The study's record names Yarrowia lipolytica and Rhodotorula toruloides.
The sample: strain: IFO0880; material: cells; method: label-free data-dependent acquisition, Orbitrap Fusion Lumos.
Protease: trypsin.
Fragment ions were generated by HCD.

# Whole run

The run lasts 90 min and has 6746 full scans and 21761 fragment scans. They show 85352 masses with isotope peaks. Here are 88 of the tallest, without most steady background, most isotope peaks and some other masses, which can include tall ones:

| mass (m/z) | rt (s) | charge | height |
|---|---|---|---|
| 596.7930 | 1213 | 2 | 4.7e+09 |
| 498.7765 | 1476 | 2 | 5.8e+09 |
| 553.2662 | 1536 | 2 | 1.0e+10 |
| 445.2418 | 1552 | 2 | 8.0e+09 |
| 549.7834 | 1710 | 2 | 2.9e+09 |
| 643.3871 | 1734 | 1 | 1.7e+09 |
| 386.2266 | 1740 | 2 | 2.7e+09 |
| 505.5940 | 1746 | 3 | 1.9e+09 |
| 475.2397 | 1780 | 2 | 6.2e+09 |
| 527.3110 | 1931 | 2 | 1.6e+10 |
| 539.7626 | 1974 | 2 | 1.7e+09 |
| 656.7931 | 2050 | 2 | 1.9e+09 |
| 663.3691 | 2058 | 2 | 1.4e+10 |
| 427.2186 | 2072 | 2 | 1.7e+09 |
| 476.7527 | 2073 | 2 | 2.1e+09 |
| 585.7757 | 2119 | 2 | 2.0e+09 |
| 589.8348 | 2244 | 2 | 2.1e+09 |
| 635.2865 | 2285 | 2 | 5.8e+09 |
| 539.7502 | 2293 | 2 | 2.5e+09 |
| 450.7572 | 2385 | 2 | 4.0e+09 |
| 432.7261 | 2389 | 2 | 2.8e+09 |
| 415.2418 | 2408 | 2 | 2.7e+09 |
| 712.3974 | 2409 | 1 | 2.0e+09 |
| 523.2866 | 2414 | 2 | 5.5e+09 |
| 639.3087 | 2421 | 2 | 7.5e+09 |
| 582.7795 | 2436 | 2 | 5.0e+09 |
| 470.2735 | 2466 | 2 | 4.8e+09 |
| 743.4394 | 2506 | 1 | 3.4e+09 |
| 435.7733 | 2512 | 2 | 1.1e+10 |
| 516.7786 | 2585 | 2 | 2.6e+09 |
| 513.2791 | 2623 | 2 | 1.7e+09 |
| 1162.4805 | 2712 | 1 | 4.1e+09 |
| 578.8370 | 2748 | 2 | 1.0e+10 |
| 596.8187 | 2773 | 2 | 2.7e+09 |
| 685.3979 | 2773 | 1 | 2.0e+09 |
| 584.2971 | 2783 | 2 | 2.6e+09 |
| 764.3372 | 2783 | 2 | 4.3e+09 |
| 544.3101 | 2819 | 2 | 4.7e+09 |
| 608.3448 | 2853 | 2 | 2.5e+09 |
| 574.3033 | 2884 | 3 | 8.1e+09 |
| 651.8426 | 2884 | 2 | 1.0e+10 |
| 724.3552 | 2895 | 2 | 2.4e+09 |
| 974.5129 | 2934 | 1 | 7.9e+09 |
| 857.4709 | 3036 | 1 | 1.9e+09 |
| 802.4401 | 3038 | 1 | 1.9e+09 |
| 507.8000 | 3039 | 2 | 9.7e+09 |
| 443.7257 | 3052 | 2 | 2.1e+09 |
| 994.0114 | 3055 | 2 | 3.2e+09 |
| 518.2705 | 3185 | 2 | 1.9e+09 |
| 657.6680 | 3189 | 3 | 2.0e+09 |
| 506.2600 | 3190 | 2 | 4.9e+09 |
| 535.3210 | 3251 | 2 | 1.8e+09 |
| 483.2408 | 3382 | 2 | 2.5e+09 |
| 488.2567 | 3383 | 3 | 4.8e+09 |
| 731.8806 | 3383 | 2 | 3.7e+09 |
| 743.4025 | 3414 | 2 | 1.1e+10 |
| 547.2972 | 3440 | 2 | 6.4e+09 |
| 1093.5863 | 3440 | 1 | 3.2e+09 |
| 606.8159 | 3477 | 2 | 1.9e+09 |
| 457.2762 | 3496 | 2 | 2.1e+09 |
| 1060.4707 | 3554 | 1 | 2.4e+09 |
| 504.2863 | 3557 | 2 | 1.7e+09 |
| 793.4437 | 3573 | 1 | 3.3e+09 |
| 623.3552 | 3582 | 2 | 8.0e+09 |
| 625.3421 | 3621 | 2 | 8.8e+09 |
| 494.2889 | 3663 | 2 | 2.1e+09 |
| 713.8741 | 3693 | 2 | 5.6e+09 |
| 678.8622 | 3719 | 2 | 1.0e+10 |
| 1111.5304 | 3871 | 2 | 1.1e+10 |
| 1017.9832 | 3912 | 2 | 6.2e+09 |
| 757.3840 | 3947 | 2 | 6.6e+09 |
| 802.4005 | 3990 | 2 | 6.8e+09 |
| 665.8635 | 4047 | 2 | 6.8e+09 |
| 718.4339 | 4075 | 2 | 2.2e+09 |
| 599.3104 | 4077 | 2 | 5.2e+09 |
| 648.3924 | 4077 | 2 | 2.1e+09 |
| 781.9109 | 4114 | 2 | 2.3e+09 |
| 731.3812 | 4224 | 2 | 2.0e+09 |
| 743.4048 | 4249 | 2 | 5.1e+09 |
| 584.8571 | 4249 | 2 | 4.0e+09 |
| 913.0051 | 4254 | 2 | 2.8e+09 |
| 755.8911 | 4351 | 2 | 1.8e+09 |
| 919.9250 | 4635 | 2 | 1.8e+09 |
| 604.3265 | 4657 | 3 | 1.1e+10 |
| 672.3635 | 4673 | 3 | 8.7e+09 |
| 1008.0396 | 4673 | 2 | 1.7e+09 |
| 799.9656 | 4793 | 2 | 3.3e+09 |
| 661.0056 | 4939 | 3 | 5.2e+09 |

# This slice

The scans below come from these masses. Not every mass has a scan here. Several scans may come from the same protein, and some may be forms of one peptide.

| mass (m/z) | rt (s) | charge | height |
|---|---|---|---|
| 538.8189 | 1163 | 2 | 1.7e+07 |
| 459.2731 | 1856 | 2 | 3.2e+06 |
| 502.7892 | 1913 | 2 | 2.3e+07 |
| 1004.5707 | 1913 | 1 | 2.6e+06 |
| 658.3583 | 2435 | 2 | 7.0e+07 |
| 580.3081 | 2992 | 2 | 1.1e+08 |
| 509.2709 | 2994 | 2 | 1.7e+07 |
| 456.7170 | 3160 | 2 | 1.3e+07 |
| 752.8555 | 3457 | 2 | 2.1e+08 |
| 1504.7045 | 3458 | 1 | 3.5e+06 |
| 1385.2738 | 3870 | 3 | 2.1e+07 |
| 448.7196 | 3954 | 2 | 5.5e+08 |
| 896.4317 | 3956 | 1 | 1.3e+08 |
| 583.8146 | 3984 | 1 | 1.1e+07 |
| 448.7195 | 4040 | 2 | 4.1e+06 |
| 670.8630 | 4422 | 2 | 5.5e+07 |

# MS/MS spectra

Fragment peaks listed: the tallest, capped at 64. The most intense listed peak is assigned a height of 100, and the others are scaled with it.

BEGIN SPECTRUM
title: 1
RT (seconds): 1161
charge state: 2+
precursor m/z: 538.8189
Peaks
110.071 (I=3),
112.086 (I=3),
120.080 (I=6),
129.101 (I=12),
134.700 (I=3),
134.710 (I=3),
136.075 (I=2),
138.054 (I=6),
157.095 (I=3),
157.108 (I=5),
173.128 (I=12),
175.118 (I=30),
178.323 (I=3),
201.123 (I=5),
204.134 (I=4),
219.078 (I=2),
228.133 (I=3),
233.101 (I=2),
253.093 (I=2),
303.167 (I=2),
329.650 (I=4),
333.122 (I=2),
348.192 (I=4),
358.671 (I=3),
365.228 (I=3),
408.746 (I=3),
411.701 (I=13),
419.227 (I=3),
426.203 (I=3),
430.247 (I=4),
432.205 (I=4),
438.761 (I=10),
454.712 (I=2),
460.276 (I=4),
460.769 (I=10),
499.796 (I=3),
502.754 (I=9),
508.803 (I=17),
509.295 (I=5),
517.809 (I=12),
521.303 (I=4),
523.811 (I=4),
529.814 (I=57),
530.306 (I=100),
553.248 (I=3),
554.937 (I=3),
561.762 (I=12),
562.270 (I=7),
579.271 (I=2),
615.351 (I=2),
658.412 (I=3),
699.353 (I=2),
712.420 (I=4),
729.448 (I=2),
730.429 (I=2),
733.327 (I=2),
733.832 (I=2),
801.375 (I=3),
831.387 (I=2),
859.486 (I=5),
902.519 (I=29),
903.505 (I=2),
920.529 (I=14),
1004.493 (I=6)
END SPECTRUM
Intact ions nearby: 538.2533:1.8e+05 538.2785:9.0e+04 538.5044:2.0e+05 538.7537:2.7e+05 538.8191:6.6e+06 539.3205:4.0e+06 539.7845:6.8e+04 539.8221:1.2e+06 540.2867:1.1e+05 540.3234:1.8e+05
Proposed peptide: no peptide assigned

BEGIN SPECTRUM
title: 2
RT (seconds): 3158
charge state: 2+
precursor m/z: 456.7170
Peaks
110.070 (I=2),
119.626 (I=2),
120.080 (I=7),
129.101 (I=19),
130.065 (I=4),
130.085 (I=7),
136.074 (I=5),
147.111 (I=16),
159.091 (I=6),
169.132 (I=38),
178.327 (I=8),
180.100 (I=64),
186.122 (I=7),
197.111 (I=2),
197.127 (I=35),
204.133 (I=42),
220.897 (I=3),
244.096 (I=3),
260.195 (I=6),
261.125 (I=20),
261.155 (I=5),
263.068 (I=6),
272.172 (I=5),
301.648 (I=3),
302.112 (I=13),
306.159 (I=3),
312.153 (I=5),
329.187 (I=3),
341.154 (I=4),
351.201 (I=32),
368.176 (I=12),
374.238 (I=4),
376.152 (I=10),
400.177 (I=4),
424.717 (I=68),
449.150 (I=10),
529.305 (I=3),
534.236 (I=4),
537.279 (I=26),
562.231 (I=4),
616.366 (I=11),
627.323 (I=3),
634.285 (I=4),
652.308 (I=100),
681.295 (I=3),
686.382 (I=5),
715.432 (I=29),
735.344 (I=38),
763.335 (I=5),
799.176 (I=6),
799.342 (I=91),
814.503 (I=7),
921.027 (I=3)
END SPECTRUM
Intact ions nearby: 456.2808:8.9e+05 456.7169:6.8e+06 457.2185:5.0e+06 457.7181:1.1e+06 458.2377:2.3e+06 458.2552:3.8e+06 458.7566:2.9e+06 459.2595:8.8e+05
Proposed peptide: LM(ox)DWFGK [0.99]
From: Hsp70 protein-domain containing protein (FGENESH: predicted gene_3.284, A0A0K3CBG2)
Ion assignments: 120.080: immonium F, 129.101: y1-H2O, 130.085: y1-NH3, 147.111: y1, 159.091: immonium W, 186.122: y2-H2O, 197.127: b2-CH4SO, 204.133: y2, 261.125: b2, 263.068: int M(ox)D, 302.112: int DW, 312.153: b3-CH4SO, 351.201: y3, 368.176: y6-CH4SO++, 376.152: b3, 400.177: y6++, 424.717: precursor-CH4SO++, 449.150: int M(ox)DW, 534.236: a4, 537.279: y4, 562.231: b4, 652.308: y5, 735.344: y6-CH4SO, 799.342: y6

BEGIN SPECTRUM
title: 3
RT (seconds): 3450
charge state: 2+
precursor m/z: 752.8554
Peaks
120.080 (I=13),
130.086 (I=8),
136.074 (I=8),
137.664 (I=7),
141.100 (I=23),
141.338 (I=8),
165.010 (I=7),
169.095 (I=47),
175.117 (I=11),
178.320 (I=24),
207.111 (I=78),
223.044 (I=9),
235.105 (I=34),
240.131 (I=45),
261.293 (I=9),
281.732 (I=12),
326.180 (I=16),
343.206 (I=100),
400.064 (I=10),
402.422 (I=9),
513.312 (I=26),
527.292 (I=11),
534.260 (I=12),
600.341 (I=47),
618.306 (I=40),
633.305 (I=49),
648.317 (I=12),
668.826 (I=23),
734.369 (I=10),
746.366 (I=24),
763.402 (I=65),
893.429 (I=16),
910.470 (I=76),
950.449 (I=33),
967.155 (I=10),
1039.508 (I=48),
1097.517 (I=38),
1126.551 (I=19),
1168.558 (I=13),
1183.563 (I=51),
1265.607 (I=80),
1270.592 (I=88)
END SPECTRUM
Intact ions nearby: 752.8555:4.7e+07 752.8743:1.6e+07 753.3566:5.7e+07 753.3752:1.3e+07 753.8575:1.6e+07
Proposed peptide: SFSGSEFYSGIPAR [0.99]
From: Hsp70 protein-domain containing protein (FGENESH: predicted gene_3.284, A0A0K3CBG2)
Ion assignments: 120.080: immonium F, 136.074: immonium Y, 141.100: int PA-CO, 169.095: int PA, 175.117: y1, 207.111: a2, 235.105: b2, 326.180: y3-NH3, 343.206: y3, 513.312: y5, 600.341: y6, 763.402: y7, 910.470: y8, 1039.508: y9, 1126.551: y10, 1183.563: y11, 1270.592: y12

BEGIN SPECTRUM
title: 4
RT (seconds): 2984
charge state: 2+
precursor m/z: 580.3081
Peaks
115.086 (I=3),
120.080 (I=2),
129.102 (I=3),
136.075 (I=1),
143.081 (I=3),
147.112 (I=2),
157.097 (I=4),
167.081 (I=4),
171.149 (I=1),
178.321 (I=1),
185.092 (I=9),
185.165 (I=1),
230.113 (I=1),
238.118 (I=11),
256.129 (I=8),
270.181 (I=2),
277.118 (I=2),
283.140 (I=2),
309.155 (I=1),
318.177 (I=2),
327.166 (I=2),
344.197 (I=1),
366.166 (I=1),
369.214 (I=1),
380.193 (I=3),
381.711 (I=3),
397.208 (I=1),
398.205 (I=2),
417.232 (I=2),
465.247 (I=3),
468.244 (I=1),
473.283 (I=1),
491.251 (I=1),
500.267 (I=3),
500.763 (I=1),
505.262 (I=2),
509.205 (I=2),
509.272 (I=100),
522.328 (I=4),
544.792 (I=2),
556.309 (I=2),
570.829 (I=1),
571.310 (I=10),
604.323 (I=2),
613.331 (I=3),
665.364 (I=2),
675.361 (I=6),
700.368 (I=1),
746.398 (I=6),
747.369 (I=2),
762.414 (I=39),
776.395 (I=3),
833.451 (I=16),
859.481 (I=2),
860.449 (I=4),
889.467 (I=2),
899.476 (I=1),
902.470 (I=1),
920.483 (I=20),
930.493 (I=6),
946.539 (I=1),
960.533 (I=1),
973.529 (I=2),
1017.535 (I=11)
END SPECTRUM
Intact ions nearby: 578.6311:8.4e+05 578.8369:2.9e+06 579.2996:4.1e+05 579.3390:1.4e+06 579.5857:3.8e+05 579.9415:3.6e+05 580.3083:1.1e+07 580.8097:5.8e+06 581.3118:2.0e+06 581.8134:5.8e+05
Proposed peptide: AAPSAPSLFGNK [0.99]
From: NAD(P)H-hydrate epimerase (Rt10032_c02g1009, A0A511K9I0)
Ion assignments: 115.086: a2, 120.080: immonium F, 129.102: y1-H2O, 143.081: b2, 147.112: y1, 157.097: int PS-CO, 167.081: int PS-H2O, 185.092: int PS, 238.118: int APS-H2O, 256.129: int APS, 309.155: b4-H2O, 318.177: y3, 327.166: b4, 369.214: int APSL, 380.193: b5-H2O, 381.711: y7++, 398.205: b5, 417.232: y8++, 465.247: y4, 500.267: y10-H2O++, 500.763: y10-NH3++, 509.272: y10++, 544.792: y11++, 571.310: precursor-H2O++, 665.364: y6, 762.414: y7, 833.451: y8, 902.470: y9-H2O, 920.483: y9, 1017.535: y10

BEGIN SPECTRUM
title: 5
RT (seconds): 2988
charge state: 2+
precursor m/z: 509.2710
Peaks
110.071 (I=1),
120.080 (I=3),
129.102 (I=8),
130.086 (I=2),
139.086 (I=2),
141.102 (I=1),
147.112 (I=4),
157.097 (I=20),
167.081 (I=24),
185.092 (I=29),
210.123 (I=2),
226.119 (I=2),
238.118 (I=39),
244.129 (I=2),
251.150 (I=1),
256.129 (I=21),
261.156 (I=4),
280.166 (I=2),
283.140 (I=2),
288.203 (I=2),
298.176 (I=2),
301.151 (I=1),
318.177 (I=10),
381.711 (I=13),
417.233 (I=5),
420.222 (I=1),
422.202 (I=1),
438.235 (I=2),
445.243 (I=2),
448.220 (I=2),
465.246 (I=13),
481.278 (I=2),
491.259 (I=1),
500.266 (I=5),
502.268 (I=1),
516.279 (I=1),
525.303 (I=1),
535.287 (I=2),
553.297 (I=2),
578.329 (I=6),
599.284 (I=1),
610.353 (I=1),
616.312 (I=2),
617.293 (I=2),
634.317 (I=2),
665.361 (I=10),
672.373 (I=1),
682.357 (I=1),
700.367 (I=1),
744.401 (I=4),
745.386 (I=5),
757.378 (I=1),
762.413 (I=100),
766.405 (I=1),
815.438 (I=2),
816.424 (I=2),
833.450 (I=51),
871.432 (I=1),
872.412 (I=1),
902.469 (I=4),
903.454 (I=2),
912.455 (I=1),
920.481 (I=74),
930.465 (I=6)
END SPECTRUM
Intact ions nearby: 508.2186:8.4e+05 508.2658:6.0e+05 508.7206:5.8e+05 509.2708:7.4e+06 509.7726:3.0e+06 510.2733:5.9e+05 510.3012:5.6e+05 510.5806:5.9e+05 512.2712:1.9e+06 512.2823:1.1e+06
Against scan 4, the neutral mass is about 142.07 Da lighter. Recurring here: scan 4's y3, y4, y6, y7, y7++, y8, y8++ and y9. Moved by the same mass: scan 4's b4 to 185.092 (b2 here), b5 to 256.129 (b3 here).
Proposed peptide: PSAPSLFGNK [0.99]
From: NAD(P)H-hydrate epimerase (Rt10032_c02g1009, A0A511K9I0)
Ion assignments: 120.080: immonium F, 129.102: y1-H2O, 130.086: y1-NH3, 147.112: y1, 157.097: a2, 167.081: b2-H2O, 185.092: b2, 238.118: b3-H2O, 244.129: y2-NH3, 256.129: b3, 261.156: y2, 280.166: int PSL-H2O, 298.176: int PSL, 301.151: y3-NH3, 318.177: y3, 381.711: y7++, 417.233: y8++, 422.202: b5-H2O, 445.243: int PSLF, 448.220: y4-NH3, 465.246: y4, 500.266: precursor-H2O++, 502.268: int PSLFG, 525.303: a6, 535.287: b6-H2O, 553.297: b6, 578.329: y5, 616.312: int PSLFGN, 665.361: y6, 672.373: a7, 682.357: b7-H2O, 700.367: b7, 744.401: y7-H2O, 745.386: y7-NH3, 762.413: y7, 815.438: y8-H2O, 816.424: y8-NH3, 833.450: y8, 871.432: b9, 902.469: y9-H2O, 903.454: y9-NH3, 920.481: y9

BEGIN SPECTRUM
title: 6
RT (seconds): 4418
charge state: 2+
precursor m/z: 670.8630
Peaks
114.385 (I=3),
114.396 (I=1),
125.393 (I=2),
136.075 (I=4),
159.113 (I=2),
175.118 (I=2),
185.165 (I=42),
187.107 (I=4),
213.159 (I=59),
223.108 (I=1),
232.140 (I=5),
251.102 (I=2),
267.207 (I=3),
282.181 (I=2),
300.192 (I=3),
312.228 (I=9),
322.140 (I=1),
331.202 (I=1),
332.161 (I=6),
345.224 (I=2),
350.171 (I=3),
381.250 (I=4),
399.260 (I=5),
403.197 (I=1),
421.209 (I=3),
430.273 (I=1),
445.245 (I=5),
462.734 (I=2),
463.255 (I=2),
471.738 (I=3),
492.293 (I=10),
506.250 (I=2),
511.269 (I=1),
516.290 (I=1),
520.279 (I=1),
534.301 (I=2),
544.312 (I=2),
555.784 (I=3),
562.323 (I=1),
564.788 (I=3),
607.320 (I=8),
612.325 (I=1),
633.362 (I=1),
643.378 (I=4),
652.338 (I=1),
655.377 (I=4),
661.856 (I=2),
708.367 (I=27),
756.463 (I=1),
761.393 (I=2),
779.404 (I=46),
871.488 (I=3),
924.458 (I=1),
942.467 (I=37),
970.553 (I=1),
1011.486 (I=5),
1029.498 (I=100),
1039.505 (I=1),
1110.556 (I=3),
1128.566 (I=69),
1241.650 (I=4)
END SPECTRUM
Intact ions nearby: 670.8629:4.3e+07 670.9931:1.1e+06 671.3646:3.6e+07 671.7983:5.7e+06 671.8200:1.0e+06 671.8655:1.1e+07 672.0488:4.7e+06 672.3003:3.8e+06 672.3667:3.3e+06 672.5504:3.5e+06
Proposed peptide: VLVSYATDFLGR [0.99]
From: Hsp70 protein-domain containing protein (FGENESH: predicted gene_3.284, A0A0K3CBG2)
Ion assignments: 136.075: immonium Y, 159.113: int VS-CO, 175.118: y1, 185.165: a2, 187.107: int VS, 213.159: b2, 223.108: int SY-CO, 232.140: y2, 251.102: int SY, 282.181: int LVS-H2O, 300.192: int LVS, 312.228: b3, 322.140: int SYA, 332.161: int VSY-H2O, 345.224: y3, 350.171: int VSY, 381.250: b4-H2O, 399.260: b4, 421.209: int VSYA, 462.734: y8-H2O++, 463.255: int LVSY, 471.738: y8++, 492.293: y4, 506.250: y9-H2O++, 544.312: b5-H2O, 555.784: y10-H2O++, 562.323: b5, 564.788: y10++, 607.320: y5, 612.325: y11-H2O++, 633.362: b6, 661.856: precursor-H2O++, 708.367: y6, 761.393: y7-H2O, 779.404: y7, 924.458: y8-H2O, 942.467: y8, 1011.486: y9-H2O, 1029.498: y9, 1110.556: y10-H2O, 1128.566: y10, 1241.650: y11

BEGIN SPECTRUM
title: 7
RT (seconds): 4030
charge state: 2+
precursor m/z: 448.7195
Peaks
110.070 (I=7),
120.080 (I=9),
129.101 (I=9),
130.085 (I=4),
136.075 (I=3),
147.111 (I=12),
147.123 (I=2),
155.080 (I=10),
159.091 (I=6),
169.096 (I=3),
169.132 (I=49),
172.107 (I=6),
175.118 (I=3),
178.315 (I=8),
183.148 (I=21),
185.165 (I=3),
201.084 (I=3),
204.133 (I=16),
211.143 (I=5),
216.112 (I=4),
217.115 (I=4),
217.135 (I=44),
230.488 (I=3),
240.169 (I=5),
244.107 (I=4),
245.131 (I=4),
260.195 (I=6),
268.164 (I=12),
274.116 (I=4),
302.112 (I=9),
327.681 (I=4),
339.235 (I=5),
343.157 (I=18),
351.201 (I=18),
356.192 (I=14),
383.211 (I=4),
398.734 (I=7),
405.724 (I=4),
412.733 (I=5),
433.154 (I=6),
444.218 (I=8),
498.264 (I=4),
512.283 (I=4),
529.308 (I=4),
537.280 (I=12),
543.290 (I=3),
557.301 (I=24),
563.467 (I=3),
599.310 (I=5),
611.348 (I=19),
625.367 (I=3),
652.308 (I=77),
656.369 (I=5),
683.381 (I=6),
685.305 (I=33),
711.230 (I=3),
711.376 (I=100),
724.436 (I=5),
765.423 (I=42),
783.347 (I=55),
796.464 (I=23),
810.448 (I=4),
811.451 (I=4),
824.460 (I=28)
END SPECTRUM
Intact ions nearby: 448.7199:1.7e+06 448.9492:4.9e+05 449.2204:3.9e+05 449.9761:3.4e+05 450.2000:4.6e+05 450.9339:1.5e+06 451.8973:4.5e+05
Relative to scan 2, this peptide measures about 16.00 Da lighter. Shared peaks include that scan's y1, y2, y3, y4 and y5. Shifted by that mass: scan 2's b2 to 245.131, y6 to 783.347.
Proposed peptide: LMDWFGK [0.99]
From: Hsp70 protein-domain containing protein (FGENESH: predicted gene_3.284, A0A0K3CBG2)
Ion assignments: 120.080: immonium F, 129.101: y1-H2O, 130.085: y1-NH3, 147.111: y1, 159.091: immonium W, 204.133: y2, 217.135: a2, 245.131: b2, 351.201: y3, 433.154: int MDW, 537.280: y4, 652.308: y5, 783.347: y6

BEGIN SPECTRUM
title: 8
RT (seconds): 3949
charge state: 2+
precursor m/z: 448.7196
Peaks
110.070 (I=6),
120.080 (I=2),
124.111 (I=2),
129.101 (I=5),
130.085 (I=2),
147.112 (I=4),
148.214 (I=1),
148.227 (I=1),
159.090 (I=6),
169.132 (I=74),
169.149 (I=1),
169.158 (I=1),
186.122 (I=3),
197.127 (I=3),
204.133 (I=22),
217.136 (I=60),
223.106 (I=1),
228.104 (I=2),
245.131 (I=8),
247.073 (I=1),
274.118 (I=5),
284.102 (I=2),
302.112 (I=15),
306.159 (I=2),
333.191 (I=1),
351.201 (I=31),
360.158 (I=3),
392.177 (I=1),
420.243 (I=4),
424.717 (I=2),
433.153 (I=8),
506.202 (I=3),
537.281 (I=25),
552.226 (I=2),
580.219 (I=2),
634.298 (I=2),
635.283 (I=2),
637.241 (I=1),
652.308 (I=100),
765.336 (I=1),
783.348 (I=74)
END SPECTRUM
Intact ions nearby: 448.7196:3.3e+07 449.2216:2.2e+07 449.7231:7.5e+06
Same precursor as scan 7. Shared peaks include that scan's b2, y1, y2, y3, y4, y5 and y6.
Proposed peptide: LMDWFGK [0.99]
From: Hsp70 protein-domain containing protein (FGENESH: predicted gene_3.284, A0A0K3CBG2)
Ion assignments: 120.080: immonium F, 129.101: y1-H2O, 130.085: y1-NH3, 147.112: y1, 159.090: immonium W, 186.122: y2-H2O, 204.133: y2, 217.136: a2, 245.131: b2, 247.073: int MD, 274.118: int DW-CO, 302.112: int DW, 333.191: y3-H2O, 351.201: y3, 360.158: b3, 392.177: y6++, 433.153: int MDW, 506.202: int DWFG, 537.281: y4, 580.219: int MDWF, 634.298: y5-H2O, 635.283: y5-NH3, 652.308: y5, 765.336: y6-H2O, 783.348: y6

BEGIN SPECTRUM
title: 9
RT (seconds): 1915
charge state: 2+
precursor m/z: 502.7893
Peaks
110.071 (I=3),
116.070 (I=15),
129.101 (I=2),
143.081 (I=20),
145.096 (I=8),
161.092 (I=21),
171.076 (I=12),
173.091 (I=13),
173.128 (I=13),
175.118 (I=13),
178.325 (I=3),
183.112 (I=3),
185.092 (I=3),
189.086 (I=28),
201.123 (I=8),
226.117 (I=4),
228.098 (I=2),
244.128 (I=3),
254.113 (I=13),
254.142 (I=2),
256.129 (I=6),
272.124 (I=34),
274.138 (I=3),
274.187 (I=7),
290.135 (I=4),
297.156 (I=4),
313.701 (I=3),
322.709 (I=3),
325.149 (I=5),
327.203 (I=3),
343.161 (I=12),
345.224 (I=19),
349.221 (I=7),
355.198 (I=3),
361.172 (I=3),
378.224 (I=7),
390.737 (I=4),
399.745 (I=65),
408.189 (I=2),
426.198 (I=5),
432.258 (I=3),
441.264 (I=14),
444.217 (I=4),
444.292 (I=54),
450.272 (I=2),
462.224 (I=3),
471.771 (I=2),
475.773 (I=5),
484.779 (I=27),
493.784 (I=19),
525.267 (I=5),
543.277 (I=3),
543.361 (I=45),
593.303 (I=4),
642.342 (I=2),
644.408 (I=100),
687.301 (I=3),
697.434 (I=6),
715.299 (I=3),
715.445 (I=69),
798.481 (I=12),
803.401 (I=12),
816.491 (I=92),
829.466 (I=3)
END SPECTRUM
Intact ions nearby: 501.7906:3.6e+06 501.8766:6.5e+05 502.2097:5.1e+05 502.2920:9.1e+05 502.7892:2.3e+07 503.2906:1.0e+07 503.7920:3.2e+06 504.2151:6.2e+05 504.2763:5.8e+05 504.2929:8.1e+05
Proposed peptide: STTATVVAVR [0.99]
From: Hsp70 protein-domain containing protein (FGENESH: predicted gene_3.284, A0A0K3CBG2)
Ion assignments: 145.096: int TA-CO, 161.092: a2, 171.076: b2-H2O, 173.091: int TA, 173.128: int TV-CO, 175.118: y1, 183.112: int TV-H2O, 189.086: b2, 201.123: int TV, 256.129: int TTA-H2O, 272.124: b3-H2O, 274.138: int TTA, 274.187: y2, 290.135: b3, 313.701: y6-H2O++, 322.709: y6++, 343.161: b4-H2O, 345.224: y3, 349.221: y7-H2O++, 361.172: b4, 399.745: y8-H2O++, 444.292: y4, 450.272: y9-H2O++, 462.224: b5, 493.784: precursor-H2O++, 543.277: b6-H2O, 543.361: y5, 642.342: b7-H2O, 644.408: y6, 697.434: y7-H2O, 715.445: y7, 798.481: y8-H2O, 816.491: y8

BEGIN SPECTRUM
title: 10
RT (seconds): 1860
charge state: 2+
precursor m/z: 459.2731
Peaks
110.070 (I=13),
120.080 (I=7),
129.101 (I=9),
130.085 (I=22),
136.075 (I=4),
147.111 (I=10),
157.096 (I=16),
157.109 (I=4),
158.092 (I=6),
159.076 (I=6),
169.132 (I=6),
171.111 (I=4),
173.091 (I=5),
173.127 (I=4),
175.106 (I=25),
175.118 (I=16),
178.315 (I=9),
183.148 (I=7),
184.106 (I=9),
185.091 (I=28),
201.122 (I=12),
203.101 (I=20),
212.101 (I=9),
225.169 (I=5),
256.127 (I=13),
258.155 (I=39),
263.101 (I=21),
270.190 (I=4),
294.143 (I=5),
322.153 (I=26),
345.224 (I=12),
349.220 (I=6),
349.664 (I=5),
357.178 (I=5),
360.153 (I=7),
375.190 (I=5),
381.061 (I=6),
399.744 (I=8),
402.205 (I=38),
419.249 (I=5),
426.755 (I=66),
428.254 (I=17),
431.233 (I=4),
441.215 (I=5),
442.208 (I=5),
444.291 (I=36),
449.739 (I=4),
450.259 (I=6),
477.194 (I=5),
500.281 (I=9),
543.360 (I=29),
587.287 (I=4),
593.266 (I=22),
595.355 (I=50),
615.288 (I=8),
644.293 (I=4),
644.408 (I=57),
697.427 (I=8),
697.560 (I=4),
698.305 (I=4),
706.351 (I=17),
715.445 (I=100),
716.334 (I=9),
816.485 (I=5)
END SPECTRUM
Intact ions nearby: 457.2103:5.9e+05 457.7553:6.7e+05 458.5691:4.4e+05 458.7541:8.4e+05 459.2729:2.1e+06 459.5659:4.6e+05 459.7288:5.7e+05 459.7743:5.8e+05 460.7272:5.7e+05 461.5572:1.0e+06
Against scan 9, this peptide measures about 87.03 Da lighter. Shared peaks include that scan's y1, y3, y4, y5, y6, y7 and y8. Moved by the same mass: scan 9's b3 to 203.101 (b2 here), b5 to 375.190 (b4 here).
Proposed peptide: TTATVVAVR [0.99]
From: Hsp70 protein-domain containing protein (FGENESH: predicted gene_3.284, A0A0K3CBG2)
Ion assignments: 157.109: y1-H2O, 158.092: y1-NH3, 171.111: int VA, 173.091: int TA, 173.127: int TV-CO, 175.106: a2, 175.118: y1, 185.091: b2-H2O, 201.122: int TV, 203.101: b2, 256.127: b3-H2O, 345.224: y3, 349.220: y7-H2O++, 357.178: b4-H2O, 375.190: b4, 399.744: y8-H2O++, 444.291: y4, 543.360: y5, 644.408: y6, 697.427: y7-H2O, 715.445: y7, 816.485: y8

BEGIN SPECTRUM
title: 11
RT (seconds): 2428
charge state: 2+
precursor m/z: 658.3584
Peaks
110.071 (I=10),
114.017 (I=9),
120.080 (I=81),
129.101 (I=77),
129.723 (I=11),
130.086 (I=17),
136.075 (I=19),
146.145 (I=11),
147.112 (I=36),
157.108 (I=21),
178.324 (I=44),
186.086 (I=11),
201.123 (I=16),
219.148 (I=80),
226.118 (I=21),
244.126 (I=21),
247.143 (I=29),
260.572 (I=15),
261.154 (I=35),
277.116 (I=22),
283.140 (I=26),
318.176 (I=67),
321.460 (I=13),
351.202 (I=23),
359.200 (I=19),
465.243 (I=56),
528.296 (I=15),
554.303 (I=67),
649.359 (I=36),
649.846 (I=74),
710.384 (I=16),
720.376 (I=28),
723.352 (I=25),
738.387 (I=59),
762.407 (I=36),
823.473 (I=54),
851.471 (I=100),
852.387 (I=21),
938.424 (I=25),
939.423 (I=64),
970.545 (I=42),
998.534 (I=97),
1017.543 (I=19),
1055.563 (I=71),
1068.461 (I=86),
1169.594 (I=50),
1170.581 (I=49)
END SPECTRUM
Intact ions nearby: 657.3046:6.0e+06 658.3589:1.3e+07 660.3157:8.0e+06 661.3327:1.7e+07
Compared with scan 4, this peptide measures about 156.10 Da heavier. The peaks in common include scan 4's y1, y3, y4, y7 and y10. Moved by the same mass: that scan's b5 to 554.303 (b6 here).
Proposed peptide: RAAPSAPSLFGNK [0.99]
From: NAD(P)H-hydrate epimerase (Rt10032_c02g1009, A0A511K9I0)
Ion assignments: 120.080: immonium F, 129.101: y1-H2O, 130.086: y1-NH3, 147.112: y1, 201.123: int SL, 244.126: y2-NH3, 261.154: y2, 318.176: y3, 465.243: y4, 554.303: b6, 649.359: precursor-H2O++, 649.846: precursor-NH3++, 720.376: b8-H2O, 738.387: b8, 762.407: y7, 823.473: a9, 851.471: b9, 970.545: a10, 998.534: b10, 1017.543: y10, 1055.563: b11, 1169.594: b12

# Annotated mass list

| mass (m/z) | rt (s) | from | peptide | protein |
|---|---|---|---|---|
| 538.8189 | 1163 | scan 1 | unassigned | - |
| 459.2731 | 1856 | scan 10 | TTATVVAVR | Hsp70 protein-domain containing protein (A0A0K3CBG2) |
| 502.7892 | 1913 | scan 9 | STTATVVAVR | Hsp70 protein-domain containing protein (A0A0K3CBG2) |
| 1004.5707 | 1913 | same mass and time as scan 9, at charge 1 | STTATVVAVR | Hsp70 protein-domain containing protein (A0A0K3CBG2) |
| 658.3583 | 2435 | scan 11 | RAAPSAPSLFGNK | NAD(P)H-hydrate epimerase (A0A511K9I0) |
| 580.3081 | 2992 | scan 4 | AAPSAPSLFGNK | NAD(P)H-hydrate epimerase (A0A511K9I0) |
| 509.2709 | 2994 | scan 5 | PSAPSLFGNK | NAD(P)H-hydrate epimerase (A0A511K9I0) |
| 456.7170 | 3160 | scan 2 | LM(ox)DWFGK | Hsp70 protein-domain containing protein (A0A0K3CBG2) |
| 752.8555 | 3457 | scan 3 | SFSGSEFYSGIPAR | Hsp70 protein-domain containing protein (A0A0K3CBG2) |
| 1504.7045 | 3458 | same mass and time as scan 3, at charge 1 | SFSGSEFYSGIPAR | Hsp70 protein-domain containing protein (A0A0K3CBG2) |
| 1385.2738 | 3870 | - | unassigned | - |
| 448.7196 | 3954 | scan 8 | LMDWFGK | Hsp70 protein-domain containing protein (A0A0K3CBG2) |
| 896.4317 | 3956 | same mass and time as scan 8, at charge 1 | LMDWFGK | Hsp70 protein-domain containing protein (A0A0K3CBG2) |
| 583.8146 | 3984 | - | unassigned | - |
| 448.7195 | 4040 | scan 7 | LMDWFGK | Hsp70 protein-domain containing protein (A0A0K3CBG2) |
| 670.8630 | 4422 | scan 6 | VLVSYATDFLGR | Hsp70 protein-domain containing protein (A0A0K3CBG2) |

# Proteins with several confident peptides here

- Scans 2, 3, 6, 7, 8, 9 and 10: 5 peptides of Hsp70 protein-domain containing protein (FGENESH: predicted gene_3.284, A0A0K3CBG2). These scans cover residues 85-98, 167-178, 252-261 and 285-291 of its 627 residues.
- Scans 4, 5 and 11: 3 peptides of NAD(P)H-hydrate epimerase (Rt10032_c02g1009, A0A511K9I0). These scans cover residues 473-485 of its 741 residues.